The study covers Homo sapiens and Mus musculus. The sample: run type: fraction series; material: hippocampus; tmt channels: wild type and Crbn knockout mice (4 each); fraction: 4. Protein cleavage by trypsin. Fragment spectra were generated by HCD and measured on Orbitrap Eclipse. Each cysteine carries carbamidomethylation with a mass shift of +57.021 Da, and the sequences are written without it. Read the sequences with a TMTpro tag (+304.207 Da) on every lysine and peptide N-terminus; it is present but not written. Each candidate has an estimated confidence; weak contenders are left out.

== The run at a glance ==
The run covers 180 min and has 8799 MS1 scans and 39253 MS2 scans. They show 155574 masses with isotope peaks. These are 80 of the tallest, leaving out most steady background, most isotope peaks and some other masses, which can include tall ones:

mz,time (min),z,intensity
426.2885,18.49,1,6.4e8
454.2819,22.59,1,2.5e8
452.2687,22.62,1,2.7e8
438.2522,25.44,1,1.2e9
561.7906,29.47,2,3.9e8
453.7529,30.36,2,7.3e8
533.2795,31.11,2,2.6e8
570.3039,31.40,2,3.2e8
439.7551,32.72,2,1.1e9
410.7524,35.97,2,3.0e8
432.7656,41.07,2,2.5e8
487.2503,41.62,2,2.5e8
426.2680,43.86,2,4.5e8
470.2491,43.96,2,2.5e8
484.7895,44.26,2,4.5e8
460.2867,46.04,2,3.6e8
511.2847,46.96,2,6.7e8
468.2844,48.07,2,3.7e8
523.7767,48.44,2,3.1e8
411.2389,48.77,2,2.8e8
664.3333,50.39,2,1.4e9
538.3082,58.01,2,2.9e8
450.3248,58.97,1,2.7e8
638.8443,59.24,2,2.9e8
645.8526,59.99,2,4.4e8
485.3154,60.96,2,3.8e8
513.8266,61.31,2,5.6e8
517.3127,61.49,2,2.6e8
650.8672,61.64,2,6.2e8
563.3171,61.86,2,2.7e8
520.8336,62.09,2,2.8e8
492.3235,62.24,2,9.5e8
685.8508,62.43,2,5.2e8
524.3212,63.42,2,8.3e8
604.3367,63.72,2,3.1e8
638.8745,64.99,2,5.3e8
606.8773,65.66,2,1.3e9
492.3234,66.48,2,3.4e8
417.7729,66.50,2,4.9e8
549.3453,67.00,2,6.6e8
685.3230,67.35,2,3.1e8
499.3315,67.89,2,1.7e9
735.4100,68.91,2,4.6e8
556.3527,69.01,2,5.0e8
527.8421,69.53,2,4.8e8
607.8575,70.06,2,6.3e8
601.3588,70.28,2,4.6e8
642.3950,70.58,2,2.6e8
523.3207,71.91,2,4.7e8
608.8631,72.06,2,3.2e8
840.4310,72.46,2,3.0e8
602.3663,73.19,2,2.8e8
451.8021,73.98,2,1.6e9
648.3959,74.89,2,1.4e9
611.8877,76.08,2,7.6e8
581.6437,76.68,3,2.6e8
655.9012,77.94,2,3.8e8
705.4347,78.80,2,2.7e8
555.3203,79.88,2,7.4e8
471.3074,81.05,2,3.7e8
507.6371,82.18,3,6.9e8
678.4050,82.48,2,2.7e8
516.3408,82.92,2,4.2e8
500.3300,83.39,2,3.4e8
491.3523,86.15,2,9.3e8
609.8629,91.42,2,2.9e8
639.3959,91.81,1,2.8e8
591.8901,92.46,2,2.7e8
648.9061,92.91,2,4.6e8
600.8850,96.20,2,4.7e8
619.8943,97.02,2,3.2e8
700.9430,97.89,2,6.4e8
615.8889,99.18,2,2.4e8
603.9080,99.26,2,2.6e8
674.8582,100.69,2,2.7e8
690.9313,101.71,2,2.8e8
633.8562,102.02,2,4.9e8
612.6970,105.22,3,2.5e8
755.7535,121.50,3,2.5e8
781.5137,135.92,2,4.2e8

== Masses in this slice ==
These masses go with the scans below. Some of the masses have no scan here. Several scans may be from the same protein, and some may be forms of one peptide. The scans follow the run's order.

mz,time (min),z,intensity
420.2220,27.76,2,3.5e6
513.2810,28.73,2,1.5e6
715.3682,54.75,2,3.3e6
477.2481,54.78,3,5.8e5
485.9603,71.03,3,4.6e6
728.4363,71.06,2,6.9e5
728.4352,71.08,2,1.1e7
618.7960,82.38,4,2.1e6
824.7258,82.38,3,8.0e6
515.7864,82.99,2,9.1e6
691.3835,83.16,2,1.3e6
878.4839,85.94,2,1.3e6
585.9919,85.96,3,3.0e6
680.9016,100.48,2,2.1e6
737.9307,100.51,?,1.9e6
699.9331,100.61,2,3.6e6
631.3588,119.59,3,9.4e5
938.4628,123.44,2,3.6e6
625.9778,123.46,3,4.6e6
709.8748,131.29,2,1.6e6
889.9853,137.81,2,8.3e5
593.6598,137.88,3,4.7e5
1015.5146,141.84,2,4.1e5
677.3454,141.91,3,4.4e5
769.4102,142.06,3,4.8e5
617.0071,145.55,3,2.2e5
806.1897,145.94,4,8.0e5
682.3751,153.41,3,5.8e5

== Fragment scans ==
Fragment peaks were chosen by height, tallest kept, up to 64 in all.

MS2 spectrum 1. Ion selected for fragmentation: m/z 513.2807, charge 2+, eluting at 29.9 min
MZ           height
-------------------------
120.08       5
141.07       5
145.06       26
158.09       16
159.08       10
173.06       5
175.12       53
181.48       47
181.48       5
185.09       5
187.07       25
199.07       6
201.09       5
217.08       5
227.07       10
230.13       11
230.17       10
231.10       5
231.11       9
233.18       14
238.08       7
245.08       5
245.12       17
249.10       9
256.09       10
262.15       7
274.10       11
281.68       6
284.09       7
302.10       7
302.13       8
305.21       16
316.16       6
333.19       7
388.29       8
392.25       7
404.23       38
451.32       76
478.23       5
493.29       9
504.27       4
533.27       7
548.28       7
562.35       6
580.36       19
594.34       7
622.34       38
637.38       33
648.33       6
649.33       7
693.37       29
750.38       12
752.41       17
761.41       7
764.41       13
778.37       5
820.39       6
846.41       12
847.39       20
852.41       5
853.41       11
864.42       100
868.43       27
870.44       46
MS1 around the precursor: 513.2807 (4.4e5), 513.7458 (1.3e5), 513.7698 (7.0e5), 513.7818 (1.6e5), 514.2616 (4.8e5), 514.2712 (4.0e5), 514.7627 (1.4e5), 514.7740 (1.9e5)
Peptide call: STEAASR
Certainty: firm
Protein: WD repeat and FYVE domain-containing protein 3 (Wdfy3, Q6VNB8)
Peak assignments: y1 at 175.12, b3 at 622.34, y4 at 404.23, b4 at 693.37, y2-NH3 at 245.12, y1-NH3 at 158.09, whole tag at 305.21, b5 at 764.41, b2 at 493.29, internal-TEA at 302.13, y2 at 262.15, y3 at 333.19, b1 at 392.25, a3 at 594.34, y5 at 533.27, y3-NH3 at 316.16, p-H2O++ at 504.27

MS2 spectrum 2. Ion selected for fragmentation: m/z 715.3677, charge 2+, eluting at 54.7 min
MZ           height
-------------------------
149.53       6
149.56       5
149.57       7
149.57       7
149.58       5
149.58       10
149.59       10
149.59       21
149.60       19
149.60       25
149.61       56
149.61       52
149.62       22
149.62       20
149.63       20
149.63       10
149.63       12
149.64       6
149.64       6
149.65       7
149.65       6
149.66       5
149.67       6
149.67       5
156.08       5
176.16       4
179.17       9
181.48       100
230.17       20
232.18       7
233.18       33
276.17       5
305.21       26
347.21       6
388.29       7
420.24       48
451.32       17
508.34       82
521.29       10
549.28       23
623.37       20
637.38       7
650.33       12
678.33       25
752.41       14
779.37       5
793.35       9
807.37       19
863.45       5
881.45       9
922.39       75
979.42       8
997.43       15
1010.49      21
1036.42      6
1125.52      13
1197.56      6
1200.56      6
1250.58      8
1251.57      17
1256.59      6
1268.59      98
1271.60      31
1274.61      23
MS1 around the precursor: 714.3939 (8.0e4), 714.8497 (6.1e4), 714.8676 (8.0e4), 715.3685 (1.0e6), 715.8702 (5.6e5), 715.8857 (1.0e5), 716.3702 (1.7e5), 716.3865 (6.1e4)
Peptide call: DEEEDGK
Certainty: firm
Protein: Solute carrier family 12 member 2 (Slc12a2, P55012) (or a close relative)
Peak assignments: y2 at 508.34, b5 at 922.39, b1 at 420.24, whole tag at 305.21, b3 at 678.33, b2 at 549.28, y6 at 1010.49, y3 at 623.37, b4 at 807.37, y1 at 451.32, y4 at 752.41, a3 at 650.33, a2 at 521.29, y5 at 881.45, b6 at 979.42, y5-H2O at 863.45, a4 at 779.37

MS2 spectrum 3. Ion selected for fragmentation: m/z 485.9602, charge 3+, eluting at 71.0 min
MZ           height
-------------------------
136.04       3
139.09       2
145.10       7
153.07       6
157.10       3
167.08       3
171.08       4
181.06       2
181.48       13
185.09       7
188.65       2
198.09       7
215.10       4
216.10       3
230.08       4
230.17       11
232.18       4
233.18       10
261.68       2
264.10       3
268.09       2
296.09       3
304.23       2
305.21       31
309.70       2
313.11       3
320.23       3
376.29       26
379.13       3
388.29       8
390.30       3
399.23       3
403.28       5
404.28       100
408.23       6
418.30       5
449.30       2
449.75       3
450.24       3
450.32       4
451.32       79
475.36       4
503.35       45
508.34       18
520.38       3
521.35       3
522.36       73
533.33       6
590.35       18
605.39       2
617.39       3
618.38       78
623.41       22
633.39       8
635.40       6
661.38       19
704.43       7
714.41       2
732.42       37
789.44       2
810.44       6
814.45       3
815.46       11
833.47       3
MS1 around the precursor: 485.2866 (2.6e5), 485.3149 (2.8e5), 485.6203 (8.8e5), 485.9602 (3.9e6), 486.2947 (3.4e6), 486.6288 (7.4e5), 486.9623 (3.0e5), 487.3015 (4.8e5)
Peptide call: VVDNTTAK
Certainty: firm
Protein: Ras-related protein Rab-1B (Rab1b, Q9D1G1) (or a close relative)
Peak assignments: b1 at 404.28, y1 at 451.32, b3 at 618.38, y2 at 522.36, b2 at 503.35, b4 at 732.42, whole tag at 305.21, a1 at 376.29, y3 at 623.41, b5-H2O at 815.46, internal-NT-H2O at 198.09, a4 at 704.43, internal-DN at 230.08, internal-VD at 215.10, a2 at 475.36, internal-NT at 216.10, b5 at 833.47, y3-H2O at 605.39, b4-H2O at 714.41, y2++ at 261.68

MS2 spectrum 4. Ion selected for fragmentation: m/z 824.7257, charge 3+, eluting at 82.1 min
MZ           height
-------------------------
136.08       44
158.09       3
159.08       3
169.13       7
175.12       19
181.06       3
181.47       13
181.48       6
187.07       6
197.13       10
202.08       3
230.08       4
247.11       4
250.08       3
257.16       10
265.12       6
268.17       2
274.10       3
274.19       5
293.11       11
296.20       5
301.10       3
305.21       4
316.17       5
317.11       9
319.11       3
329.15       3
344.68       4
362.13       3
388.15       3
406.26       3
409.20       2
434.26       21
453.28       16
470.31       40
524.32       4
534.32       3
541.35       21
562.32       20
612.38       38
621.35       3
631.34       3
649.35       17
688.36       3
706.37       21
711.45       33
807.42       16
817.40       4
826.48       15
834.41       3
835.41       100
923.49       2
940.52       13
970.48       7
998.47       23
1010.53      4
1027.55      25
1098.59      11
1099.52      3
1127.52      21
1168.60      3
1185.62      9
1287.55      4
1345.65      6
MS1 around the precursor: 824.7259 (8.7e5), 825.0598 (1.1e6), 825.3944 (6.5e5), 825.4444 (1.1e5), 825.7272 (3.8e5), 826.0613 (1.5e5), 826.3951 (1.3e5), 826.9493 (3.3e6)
Peptide call: EQSGEYECSASNDVAAPVVR
Certainty: firm
Protein: Neurotrimin (Ntm, Q99PJ0)
Peak assignments: b5 at 835.41, immonium Y at 136.08, y4 at 470.31, y6 at 612.38, y7 at 711.45, y10 at 1027.55, b6 at 998.47, b4 at 706.37, b1 at 434.26, y5 at 541.35, b7 at 1127.52, b2 at 562.32, y1 at 175.12, b3 at 649.35, y4-NH3 at 453.28, a5 at 807.42, y8 at 826.48, y9 at 940.52, internal-EY at 293.11, y11 at 1098.59, y2-NH3 at 257.16, internal-PV at 197.13, y12 at 1185.62, internal-SND at 317.11, internal-PV-CO at 169.13, a6 at 970.48, y13 at 1345.65, internal-GE at 187.07, internal-EY-CO at 265.12, y2 at 274.19, internal-PVV at 296.20, whole tag at 305.21, y10-NH3 at 1010.53, b8 at 1287.55, y5-NH3 at 524.32, b5-H2O at 817.40, internal-ND at 230.08, b4-H2O at 688.36, internal-CSA-H2O at 301.10, a7 at 1099.52, internal-SN at 202.08, internal-SA at 159.08, a1 at 406.26, internal-CSA at 319.11, internal-ASND at 388.15, a2 at 534.32, a3 at 621.35, y12-NH3 at 1168.60, y1-NH3 at 158.09, internal-SGE at 274.10, b3-H2O at 631.34, internal-NDV at 329.15, y9-NH3 at 923.49, internal-APV at 268.17

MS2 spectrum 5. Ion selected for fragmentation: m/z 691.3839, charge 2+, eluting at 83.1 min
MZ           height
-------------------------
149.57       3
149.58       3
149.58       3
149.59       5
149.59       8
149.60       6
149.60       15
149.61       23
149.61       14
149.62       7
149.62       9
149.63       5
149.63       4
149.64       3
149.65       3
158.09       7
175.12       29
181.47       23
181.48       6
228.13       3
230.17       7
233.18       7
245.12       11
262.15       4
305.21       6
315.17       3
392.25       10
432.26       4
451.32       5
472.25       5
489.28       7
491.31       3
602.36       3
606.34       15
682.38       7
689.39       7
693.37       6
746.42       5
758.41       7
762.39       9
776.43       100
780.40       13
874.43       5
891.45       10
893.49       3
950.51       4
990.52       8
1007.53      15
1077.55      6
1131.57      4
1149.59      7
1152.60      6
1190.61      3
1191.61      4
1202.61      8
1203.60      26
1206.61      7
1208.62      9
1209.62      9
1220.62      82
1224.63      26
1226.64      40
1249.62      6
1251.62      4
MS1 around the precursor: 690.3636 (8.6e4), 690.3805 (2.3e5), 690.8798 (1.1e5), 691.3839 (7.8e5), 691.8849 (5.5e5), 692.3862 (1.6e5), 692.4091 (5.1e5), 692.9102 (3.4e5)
Peptide call: SVDSSLGGLSR
Certainty: firm
Protein: Integrin beta-1-binding protein 1 (Itgb1bp1, O35671)
Peak assignments: y8 at 776.43, y1 at 175.12, b3 at 606.34, b8 at 1007.53, b5 at 780.40, y2-NH3 at 245.12, b1 at 392.25, y9 at 891.45, b5-H2O at 762.39, y10 at 990.52, p-H2O++ at 682.38, y8-H2O at 758.41, y1-NH3 at 158.09, y7 at 689.39, y5 at 489.28, whole tag at 305.21, b4 at 693.37, y9-NH3 at 874.43, y5-NH3 at 472.25, b7 at 950.51, y2 at 262.15, y4 at 432.26, internal-LGG at 228.13, b2 at 491.31, internal-SLGG at 315.17, b6 at 893.49, y6 at 602.36

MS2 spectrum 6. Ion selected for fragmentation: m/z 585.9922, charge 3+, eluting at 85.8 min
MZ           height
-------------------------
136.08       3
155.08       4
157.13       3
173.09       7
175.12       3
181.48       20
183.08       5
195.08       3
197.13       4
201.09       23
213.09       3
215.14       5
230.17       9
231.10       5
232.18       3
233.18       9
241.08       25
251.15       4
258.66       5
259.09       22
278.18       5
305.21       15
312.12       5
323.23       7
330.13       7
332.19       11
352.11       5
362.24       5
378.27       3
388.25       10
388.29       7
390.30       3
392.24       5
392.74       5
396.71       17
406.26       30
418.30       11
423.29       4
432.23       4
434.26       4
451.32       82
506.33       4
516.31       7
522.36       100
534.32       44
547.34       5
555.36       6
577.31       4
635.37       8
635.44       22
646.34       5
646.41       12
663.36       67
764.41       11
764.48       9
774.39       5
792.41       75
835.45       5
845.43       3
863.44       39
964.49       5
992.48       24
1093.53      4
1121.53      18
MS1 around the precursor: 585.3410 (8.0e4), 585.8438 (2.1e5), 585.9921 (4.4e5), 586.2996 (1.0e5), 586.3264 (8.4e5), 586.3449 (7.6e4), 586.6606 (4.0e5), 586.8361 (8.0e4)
Peptide call: TQEEAEELAK
Certainty: firm
Protein: Glucose-fructose oxidoreductase domain-containing protein 1 (Gfod1, Q3UHD2)
Peak assignments: y2 at 522.36, y1 at 451.32, b4 at 792.41, b3 at 663.36, b2 at 534.32, b5 at 863.44, b1 at 406.26, internal-EE-H2O at 241.08, b6 at 992.48, internal-EA at 201.09, y3 at 635.44, internal-EE at 259.09, b7 at 1121.53, whole tag at 305.21, a4 at 764.41, y4 at 764.48, a3 at 635.37, internal-EA-CO at 173.09, b2-H2O at 516.31, internal-EEA at 330.13, internal-EEA-H2O at 312.12, a5 at 835.45, a6 at 964.49, internal-EA-H2O at 183.08, b3-NH3 at 646.34, b4-H2O at 774.39, internal-EE-CO at 231.10, a2 at 506.33, a7 at 1093.53, b5-H2O at 845.43, a1 at 378.27

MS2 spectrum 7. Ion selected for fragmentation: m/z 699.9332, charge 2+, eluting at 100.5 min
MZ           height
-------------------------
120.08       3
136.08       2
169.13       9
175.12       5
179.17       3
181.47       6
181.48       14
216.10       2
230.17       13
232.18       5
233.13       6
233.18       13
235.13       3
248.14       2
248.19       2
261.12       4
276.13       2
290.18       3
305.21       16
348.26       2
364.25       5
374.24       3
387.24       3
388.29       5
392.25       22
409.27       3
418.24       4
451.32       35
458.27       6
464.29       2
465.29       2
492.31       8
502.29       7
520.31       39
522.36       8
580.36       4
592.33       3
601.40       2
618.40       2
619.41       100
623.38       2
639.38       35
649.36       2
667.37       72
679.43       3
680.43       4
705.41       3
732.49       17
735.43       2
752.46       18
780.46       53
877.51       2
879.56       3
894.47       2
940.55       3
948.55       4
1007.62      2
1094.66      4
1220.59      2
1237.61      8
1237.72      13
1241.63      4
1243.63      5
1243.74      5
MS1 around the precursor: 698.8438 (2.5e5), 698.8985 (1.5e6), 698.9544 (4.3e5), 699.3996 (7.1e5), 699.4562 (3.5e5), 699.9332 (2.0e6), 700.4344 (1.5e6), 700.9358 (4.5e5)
Peptide call: SQFLPAK
Certainty: firm
Protein: THUMP domain-containing protein 1 (Thumpd1, Q99J36)
Peak assignments: y3 at 619.41, b3 at 667.37, b4 at 780.46, b2 at 520.31, a3 at 639.38, y1 at 451.32, b1 at 392.25, a4 at 752.46, y4 at 732.49, whole tag at 305.21, y2 at 522.36, a2 at 492.31, b2-H2O at 502.29, a1 at 364.25, b6 at 948.55, y5 at 879.56, immonium F at 120.08, b5 at 877.51, y3-H2O at 601.40, y6 at 1007.62, internal-QF at 276.13, b3-H2O at 649.36, internal-QF-CO at 248.14

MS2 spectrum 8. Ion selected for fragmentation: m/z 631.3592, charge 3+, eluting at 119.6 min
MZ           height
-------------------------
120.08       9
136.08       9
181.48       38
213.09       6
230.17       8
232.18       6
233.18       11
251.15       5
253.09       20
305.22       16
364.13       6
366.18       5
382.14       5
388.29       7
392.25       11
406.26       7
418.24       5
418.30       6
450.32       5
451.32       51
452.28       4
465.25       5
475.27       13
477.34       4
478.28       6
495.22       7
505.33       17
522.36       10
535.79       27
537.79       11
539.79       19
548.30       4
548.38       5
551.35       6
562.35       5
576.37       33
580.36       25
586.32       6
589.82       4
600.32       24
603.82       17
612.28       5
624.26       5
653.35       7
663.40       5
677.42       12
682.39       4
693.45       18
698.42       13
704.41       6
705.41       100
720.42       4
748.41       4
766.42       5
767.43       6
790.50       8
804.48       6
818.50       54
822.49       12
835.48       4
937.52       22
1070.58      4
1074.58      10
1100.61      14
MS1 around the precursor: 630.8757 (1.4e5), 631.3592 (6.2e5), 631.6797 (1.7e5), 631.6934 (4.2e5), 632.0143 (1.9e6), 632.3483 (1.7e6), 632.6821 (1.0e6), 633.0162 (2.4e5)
Peptide call: SLAELHDELEK
Certainty: firm
Protein: Solute carrier family 12 member 2 (Slc12a2, P55012)
Peak assignments: b4 at 705.41, b5 at 818.50, y1 at 451.32, b3 at 576.37, b7++ at 535.79, y2 at 580.36, b8++ at 600.32, y5 at 937.52, internal-HD at 253.09, y3 at 693.45, b2 at 505.33, whole tag at 305.22, y4 at 822.49, a4 at 677.42, b1 at 392.25, y6++ at 537.79, y6 at 1074.58, a5 at 790.50, internal-ELHD at 495.22, internal-HDE-H2O at 364.13, y4-H2O at 804.48, b6++ at 478.28, a3 at 548.38, internal-LHD at 366.18, internal-HDE at 382.14, internal-LH at 251.15, y2-H2O at 562.35, a2 at 477.34, b7 at 1070.58

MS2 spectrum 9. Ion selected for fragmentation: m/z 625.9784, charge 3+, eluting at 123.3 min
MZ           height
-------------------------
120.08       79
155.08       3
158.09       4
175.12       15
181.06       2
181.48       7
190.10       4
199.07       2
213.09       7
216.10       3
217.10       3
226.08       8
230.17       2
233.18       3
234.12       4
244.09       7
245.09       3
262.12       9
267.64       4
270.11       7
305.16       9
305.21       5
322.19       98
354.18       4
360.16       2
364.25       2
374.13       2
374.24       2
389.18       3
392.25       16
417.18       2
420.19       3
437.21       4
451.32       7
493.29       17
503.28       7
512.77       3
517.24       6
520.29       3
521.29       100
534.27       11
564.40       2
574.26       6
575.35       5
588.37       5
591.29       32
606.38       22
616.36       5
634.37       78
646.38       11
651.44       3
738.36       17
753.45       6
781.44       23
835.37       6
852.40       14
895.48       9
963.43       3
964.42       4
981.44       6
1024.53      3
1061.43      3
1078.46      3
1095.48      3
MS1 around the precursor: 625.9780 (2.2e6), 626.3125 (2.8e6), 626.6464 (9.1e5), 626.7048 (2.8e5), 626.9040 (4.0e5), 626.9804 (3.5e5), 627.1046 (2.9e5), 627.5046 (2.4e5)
Peptide call: SEIFNENFGPDFR
Certainty: firm
Protein: Solute carrier family 12 member 2 (Slc12a2, P55012)
Peak assignments: b2 at 521.29, y2 at 322.19, immonium F at 120.08, b3 at 634.37, y5 at 591.29, b4 at 781.44, a3 at 606.38, a2 at 493.29, y6 at 738.36, b1 at 392.25, y1 at 175.12, y7 at 852.40, y4 at 534.27, internal-FN at 262.12, b5 at 895.48, y2-NH3 at 305.16, internal-NE-H2O at 226.08, internal-GPD at 270.11, b2-H2O at 503.28, internal-PD at 213.09, internal-NE at 244.09, y5-NH3 at 574.26, a4 at 753.45, y4-NH3 at 517.24, y7-NH3 at 835.37, y8 at 981.44, whole tag at 305.21, b3-H2O at 616.36, y8-NH3 at 964.42, y1-NH3 at 158.09, y3 at 437.21, y4++ at 267.64, internal-FN-CO at 234.12, y9 at 1095.48, internal-GP at 155.08, y9-NH3 at 1078.46, internal-NE-CO at 216.10, b6 at 1024.53, y3-NH3 at 420.19, y8-H2O at 963.43, internal-FGPD at 417.18, a1 at 364.25, internal-PDF at 360.16

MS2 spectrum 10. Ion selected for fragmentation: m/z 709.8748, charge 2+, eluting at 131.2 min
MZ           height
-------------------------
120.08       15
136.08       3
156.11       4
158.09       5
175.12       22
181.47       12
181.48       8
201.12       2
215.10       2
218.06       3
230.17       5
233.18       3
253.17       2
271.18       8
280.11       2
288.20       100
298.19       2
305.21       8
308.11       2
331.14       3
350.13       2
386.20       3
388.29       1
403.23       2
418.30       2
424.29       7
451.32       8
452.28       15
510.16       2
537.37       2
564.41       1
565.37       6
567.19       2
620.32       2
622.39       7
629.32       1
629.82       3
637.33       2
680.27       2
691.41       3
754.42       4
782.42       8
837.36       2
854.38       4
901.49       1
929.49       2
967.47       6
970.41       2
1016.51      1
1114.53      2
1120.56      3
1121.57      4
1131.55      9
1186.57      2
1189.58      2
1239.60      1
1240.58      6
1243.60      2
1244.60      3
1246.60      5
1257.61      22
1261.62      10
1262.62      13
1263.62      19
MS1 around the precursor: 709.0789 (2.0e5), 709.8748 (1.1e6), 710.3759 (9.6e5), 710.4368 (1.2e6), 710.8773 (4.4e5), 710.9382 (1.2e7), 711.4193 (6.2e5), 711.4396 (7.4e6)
Peptide call: FLGCFSDLR
Certainty: firm
Protein: WD repeat and FYVE domain-containing protein 3 (Wdfy3, Q6VNB8)
Peak assignments: y2 at 288.20, y1 at 175.12, immonium F at 120.08, b1 at 452.28, b7 at 1131.55, whole tag at 305.21, y2-NH3 at 271.18, b4 at 782.42, a1 at 424.29, b3 at 622.39, b2 at 565.37, y8 at 967.47, y1-NH3 at 158.09, y7 at 854.38, a4 at 754.42, internal-GC at 218.06, internal-LGC at 331.14, y3-NH3 at 386.20, y5 at 637.33, internal-FSD at 350.13, internal-CF at 308.11, y3 at 403.23, y7-NH3 at 837.36, internal-CF-CO at 280.11, b5 at 929.49, internal-CFSD at 510.16, a2 at 537.37, b6 at 1016.51, a5 at 901.49

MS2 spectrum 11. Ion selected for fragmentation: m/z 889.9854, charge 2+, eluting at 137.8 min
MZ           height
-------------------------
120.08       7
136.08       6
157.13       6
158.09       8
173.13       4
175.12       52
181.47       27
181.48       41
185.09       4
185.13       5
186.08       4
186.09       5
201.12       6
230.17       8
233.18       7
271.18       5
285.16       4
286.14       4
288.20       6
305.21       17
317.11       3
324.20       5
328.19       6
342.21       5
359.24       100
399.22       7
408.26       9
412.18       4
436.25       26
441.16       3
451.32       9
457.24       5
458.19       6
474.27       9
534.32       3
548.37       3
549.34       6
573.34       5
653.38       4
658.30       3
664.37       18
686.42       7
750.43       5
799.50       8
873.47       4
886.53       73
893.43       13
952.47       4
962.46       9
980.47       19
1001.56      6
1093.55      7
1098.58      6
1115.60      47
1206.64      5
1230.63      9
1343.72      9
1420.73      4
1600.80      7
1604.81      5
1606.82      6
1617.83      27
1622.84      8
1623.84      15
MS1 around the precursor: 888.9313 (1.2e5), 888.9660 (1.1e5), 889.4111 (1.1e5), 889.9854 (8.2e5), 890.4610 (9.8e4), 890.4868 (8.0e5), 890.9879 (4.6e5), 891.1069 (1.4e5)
Peptide call: MLDNDSILVDAIR
Certainty: firm
Protein: CCR4-NOT transcription complex subunit 3 (Cnot3, Q8K0V4)
Peak assignments: y3 at 359.24, y8 at 886.53, y1 at 175.12, y10 at 1115.60, b1 at 436.25, b6 at 980.47, b3 at 664.37, whole tag at 305.21, b5 at 893.43, y12 at 1343.72, y11 at 1230.63, b6-H2O at 962.46, a1 at 408.26, y4 at 474.27, y1-NH3 at 158.09, y7 at 799.50, b7 at 1093.55, y6 at 686.42, internal-LVDA at 399.22, b2 at 549.34, internal-AI-CO at 157.13, y9 at 1001.56, internal-LVD at 328.19, y2 at 288.20, y10-NH3 at 1098.58, internal-SI at 201.12, internal-LDND at 458.19, y2-NH3 at 271.18, internal-AI at 185.13, y4-NH3 at 457.24, b8 at 1206.64, y5 at 573.34, y3-NH3 at 342.21, a6 at 952.47, internal-SI-CO at 173.13, b10 at 1420.73, internal-VDA at 286.14, internal-NDS at 317.11

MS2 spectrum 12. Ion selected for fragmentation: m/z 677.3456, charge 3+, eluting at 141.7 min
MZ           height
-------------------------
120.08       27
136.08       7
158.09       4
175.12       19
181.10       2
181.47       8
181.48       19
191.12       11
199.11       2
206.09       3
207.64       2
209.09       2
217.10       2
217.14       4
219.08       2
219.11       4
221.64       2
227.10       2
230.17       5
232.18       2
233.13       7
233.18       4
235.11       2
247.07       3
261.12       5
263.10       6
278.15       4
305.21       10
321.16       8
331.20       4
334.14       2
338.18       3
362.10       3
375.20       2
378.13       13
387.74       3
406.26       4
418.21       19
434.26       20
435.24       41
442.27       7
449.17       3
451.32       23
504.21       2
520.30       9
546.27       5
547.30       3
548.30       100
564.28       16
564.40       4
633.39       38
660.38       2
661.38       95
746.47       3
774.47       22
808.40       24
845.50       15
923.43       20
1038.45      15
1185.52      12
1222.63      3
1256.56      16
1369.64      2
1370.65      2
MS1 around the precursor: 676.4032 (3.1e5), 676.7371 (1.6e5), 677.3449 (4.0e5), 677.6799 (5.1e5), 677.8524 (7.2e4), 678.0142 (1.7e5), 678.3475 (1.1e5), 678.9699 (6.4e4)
Peptide call: ENIIAFDDMIEPYR
Certainty: firm
Protein: Solute carrier family 12 member 2 (Slc12a2, P55012)
Peak assignments: b2 at 548.30, b3 at 661.38, y3 at 435.24, a3 at 633.39, immonium F at 120.08, y6 at 808.40, b4 at 774.47, b1 at 434.26, y7 at 923.43, y1 at 175.12, y3-NH3 at 418.21, y10 at 1256.56, y4 at 564.28, b5 at 845.50, y8 at 1038.45, internal-FDD at 378.13, y9 at 1185.52, internal-AF-CO at 191.12, whole tag at 305.21, a2 at 520.30, y2-NH3 at 321.16, immonium Y at 136.08, internal-PY-CO at 233.13, internal-FD at 263.10, y4-H2O at 546.27, internal-PY at 261.12, a1 at 406.26, internal-AF at 219.11, y1-NH3 at 158.09, internal-AFDD at 449.17, internal-DDM at 362.10, a4 at 746.47, b8 at 1222.63, internal-DM at 247.07, y2 at 338.18, internal-EP at 227.10, internal-FD-CO at 235.11, internal-AFD at 334.14, internal-EP-H2O at 209.09, y11 isotope at 1370.65, internal-EP-CO at 199.11, internal-DM-CO at 219.08, y11 at 1369.64

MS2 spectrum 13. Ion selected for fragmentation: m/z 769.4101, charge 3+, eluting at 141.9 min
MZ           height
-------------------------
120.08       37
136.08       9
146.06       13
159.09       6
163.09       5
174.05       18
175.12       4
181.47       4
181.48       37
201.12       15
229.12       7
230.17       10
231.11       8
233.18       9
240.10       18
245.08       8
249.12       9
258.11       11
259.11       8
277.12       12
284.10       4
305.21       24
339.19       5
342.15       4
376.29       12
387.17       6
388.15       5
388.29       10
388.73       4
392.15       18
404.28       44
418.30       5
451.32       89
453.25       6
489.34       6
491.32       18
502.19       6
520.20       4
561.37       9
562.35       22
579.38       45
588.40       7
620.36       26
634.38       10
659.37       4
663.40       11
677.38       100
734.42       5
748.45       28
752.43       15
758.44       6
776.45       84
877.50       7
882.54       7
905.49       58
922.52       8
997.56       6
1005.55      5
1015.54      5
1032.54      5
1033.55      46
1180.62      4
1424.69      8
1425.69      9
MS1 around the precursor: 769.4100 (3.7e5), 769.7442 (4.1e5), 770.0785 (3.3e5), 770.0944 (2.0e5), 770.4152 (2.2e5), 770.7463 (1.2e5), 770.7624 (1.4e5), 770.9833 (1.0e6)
Peptide call: VSEGVEQFEDIW(+3.99)QK
Certainty: good
Protein: CCR4-NOT transcription complex subunit 3 (Cnot3, Q8K0V4)
Peak assignments: b4 at 677.38, y1 at 451.32, b5 at 776.45, b6 at 905.49, b7 at 1033.55, y2 at 579.38, b1 at 404.28, immonium F at 120.08, a5 at 748.45, b3 at 620.36, whole tag at 305.21, y2-NH3 at 562.35, internal-EQ-H2O at 240.10, internal-FED at 392.15, b2 at 491.32, y3-NH3 at 752.43, internal-VE-CO at 201.12, internal-FE at 277.12, a1 at 376.29, internal-EQ at 258.11, b10 isotope at 1425.69, y2-H2O at 561.37, internal-FE-CO at 249.12, internal-ED at 245.08, b10 at 1424.69, internal-FE-H2O at 259.11, internal-VE at 229.12, y4 at 882.54, a6 at 877.50, b5-H2O at 758.44, immonium W at 159.09, y5 at 997.56, a7 at 1005.55, b7-H2O at 1015.54, b4-H2O at 659.37, b8 at 1180.62, internal-QFED at 520.20

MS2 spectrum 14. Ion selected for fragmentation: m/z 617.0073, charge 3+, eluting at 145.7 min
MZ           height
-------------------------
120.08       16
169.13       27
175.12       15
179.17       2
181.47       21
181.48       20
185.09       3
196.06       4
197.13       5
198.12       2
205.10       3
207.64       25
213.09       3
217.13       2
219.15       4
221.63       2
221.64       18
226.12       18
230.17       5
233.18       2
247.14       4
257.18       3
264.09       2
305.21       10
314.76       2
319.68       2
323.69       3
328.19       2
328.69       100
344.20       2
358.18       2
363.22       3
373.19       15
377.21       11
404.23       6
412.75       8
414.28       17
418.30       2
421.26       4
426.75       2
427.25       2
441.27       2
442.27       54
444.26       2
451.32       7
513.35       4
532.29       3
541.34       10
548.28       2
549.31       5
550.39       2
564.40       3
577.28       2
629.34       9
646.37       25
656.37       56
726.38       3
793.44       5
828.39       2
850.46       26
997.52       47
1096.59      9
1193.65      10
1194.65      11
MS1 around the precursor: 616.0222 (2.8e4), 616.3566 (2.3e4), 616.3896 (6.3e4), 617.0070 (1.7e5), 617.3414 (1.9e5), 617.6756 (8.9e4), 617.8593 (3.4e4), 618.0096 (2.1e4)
Peptide call: HVDPVFGFPQFVR
Certainty: firm
Protein: Ribonuclease H2 subunit A (Rnaseh2a, Q9CWY8)
Peak assignments: b3++ at 328.69, b3 at 656.37, b1 at 442.27, y8 at 997.52, internal-PV-CO at 169.13, y7 at 850.46, y5 at 646.37, b1++ at 221.64, internal-PQ at 226.12, a1 at 414.28, immonium F at 120.08, internal-FPQ at 373.19, y1 at 175.12, y10 isotope at 1194.65, b4++ at 377.21, b2 at 541.34, y10 at 1193.65, whole tag at 305.21, y5-NH3 at 629.34, y9 at 1096.59, y3-NH3 at 404.23, y6 at 793.44, internal-PV at 197.13, y4 at 549.31, internal-VF-CO at 219.15, a2 at 513.35, y3 at 421.26, internal-VF at 247.14, internal-DP-CO at 185.09, internal-FG at 205.10, internal-DP at 213.09, y5++ at 323.69, y4-NH3 at 532.29, internal-PVF at 344.20, b5++ isotope at 427.25, b5++ at 426.75, internal-PQ-CO at 198.12, b3-H2O++ at 319.68, internal-PVFGF at 548.28

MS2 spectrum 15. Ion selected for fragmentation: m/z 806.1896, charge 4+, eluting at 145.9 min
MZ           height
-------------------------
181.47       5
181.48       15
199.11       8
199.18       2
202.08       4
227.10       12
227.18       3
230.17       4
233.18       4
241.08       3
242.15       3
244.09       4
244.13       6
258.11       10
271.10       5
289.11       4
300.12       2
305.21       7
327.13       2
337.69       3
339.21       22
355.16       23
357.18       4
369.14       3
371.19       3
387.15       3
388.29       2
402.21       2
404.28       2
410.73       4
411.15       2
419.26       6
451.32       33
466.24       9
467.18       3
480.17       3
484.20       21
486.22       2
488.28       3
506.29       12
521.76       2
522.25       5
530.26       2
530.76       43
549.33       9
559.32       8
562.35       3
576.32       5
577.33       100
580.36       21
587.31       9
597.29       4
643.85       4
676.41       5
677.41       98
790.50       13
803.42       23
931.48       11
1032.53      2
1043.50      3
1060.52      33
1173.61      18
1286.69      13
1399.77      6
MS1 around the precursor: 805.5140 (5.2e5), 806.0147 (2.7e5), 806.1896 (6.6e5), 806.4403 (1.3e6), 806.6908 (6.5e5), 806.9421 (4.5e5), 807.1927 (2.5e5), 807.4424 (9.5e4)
Peptide call: NSAPEQELLLQDTTSVSNSLLPEK
Certainty: firm
Protein: Glucose-fructose oxidoreductase domain-containing protein 1 (Gfod1, Q3UHD2)
Peak assignments: b3 at 577.33, y3 at 677.41, b7 at 1060.52, y1 at 451.32, b5 at 803.42, internal-PEQ at 355.16, y3++ at 339.21, y2 at 580.36, internal-PEQE at 484.20, b8 at 1173.61, b9 at 1286.69, y4 at 790.50, b2 at 506.29, internal-PE at 227.10, b6 at 931.48, internal-EQ at 258.11, a3 at 549.33, internal-PE-CO at 199.11, b3-H2O at 559.32, whole tag at 305.21, b1 at 419.26, b10 at 1399.77, internal-SNS-H2O at 271.10, internal-QD at 244.09, internal-SN at 202.08, internal-SNS at 289.11, internal-LQD at 357.18, internal-PEQEL at 597.29, y2-H2O at 562.35, internal-EQE-H2O at 369.14, b2-H2O at 488.28, b7-NH3 at 1043.50, internal-LL at 227.18, internal-LQ at 242.15, internal-QEL at 371.19, internal-EQE at 387.15, internal-LL-CO at 199.18, a7 at 1032.53

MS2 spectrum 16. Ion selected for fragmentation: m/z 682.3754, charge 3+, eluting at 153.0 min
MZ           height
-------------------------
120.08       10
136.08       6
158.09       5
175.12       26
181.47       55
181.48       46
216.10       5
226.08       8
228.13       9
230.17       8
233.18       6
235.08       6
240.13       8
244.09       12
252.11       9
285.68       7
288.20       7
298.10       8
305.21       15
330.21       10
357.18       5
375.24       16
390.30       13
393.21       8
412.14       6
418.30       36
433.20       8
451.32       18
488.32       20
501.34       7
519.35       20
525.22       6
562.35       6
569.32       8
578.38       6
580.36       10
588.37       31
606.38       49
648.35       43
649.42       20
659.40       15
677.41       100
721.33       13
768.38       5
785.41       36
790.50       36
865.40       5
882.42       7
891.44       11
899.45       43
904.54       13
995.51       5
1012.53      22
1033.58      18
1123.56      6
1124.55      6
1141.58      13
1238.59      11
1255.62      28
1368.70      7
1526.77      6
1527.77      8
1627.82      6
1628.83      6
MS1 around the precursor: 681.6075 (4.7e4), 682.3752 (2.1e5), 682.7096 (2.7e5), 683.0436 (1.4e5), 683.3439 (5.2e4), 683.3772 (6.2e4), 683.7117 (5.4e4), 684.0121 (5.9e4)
Peptide call: LTSAINELNHCLSLR
Certainty: firm
Protein: Bifunctional glutamate/proline--tRNA ligase (Eprs1, Q8CGC7)
Peak assignments: b4 at 677.41, b3 at 606.38, y5 at 648.35, y7 at 899.45, b5 at 790.50, b1 at 418.30, y6 at 785.41, b3-H2O at 588.37, y10 at 1255.62, y1 at 175.12, y8 at 1012.53, b2 at 519.35, a4 at 649.42, y4 at 488.32, b7 at 1033.58, y3 at 375.24, b4-H2O at 659.40, whole tag at 305.21, y9 at 1141.58, b6 at 904.54, a1 at 390.30, internal-NE at 244.09, y10-NH3 at 1238.59, internal-IN at 228.13, internal-NH at 252.11, y6++ at 393.21, internal-NE-H2O at 226.08, internal-HC at 298.10, y13 isotope at 1527.77, y7-NH3 at 882.42, b2-H2O at 501.34, y2 at 288.20, y11 at 1368.70, y14 isotope at 1628.83, a3 at 578.38, y9-NH3 at 1124.55, y9-H2O at 1123.56, internal-NHC at 412.14, y13 at 1526.77, y14 at 1627.82, internal-LNHC at 525.22, y6-NH3 at 768.38, y8-NH3 at 995.51, internal-NE-CO at 216.10, y1-NH3 at 158.09, internal-INE at 357.18

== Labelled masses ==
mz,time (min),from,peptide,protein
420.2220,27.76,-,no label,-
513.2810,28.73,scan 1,STEAASR,Wdfy3
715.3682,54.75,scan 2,DEEEDGK,Slc12a2 (or a close relative)
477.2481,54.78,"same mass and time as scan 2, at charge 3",DEEEDGK,Slc12a2 (or a close relative)
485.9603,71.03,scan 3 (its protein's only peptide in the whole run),VVDNTTAK,Rab1b (or a close relative) (rests on one peptide)
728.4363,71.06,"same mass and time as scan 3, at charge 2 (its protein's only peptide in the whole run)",VVDNTTAK,Rab1b (or a close relative) (rests on one peptide)
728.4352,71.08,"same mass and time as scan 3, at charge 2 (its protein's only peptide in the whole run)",VVDNTTAK,Rab1b (or a close relative) (rests on one peptide)
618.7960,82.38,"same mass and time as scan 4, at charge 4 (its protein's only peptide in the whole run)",EQSGEYECSASNDVAAPVVR,Ntm (rests on one peptide)
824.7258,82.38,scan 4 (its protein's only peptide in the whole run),EQSGEYECSASNDVAAPVVR,Ntm (rests on one peptide)
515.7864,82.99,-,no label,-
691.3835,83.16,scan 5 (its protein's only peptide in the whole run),SVDSSLGGLSR,Itgb1bp1 (rests on one peptide)
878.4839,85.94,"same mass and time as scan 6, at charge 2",TQEEAEELAK,Gfod1
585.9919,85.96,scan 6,TQEEAEELAK,Gfod1
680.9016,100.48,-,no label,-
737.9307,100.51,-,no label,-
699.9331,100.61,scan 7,SQFLPAK,Thumpd1
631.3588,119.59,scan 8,SLAELHDELEK,Slc12a2
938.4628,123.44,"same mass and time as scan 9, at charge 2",SEIFNENFGPDFR,Slc12a2
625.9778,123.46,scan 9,SEIFNENFGPDFR,Slc12a2
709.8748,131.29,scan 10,FLGCFSDLR,Wdfy3
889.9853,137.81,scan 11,MLDNDSILVDAIR,Cnot3
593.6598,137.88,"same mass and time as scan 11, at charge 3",MLDNDSILVDAIR,Cnot3
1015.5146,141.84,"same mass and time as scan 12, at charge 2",ENIIAFDDMIEPYR,Slc12a2
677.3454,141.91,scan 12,ENIIAFDDMIEPYR,Slc12a2
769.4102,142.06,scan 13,VSEGVEQFEDIW(+3.99)QK,Cnot3
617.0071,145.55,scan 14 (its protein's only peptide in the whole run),HVDPVFGFPQFVR,Rnaseh2a (rests on one peptide)
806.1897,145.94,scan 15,NSAPEQELLLQDTTSVSNSLLPEK,Gfod1
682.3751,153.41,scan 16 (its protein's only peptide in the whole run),LTSAINELNHCLSLR,Eprs1 (rests on one peptide)

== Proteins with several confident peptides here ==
- Scans 1 and 10: 2 peptides of WD repeat and FYVE domain-containing protein 3 (Wdfy3, Q6VNB8). These scans cover residues 100-106 and 721-729 of its 3508 residues.
- Scans 2, 8, 9 and 12: 4 peptides of Solute carrier family 12 member 2 (Slc12a2, P55012). These scans cover residues 235-245, 463-475, 970-976 and 1092-1105 of its 1205 residues. 1 of the peptides could also come from a close relative.
- Scans 6 and 15: 2 peptides of Glucose-fructose oxidoreductase domain-containing protein 1 (Gfod1, Q3UHD2). These scans cover residues 35-44 and 270-293 of its 390 residues.
- Scans 11 and 13: 2 peptides of CCR4-NOT transcription complex subunit 3 (Cnot3, Q8K0V4). These scans cover residues 18-31 and 189-201 of its 751 residues.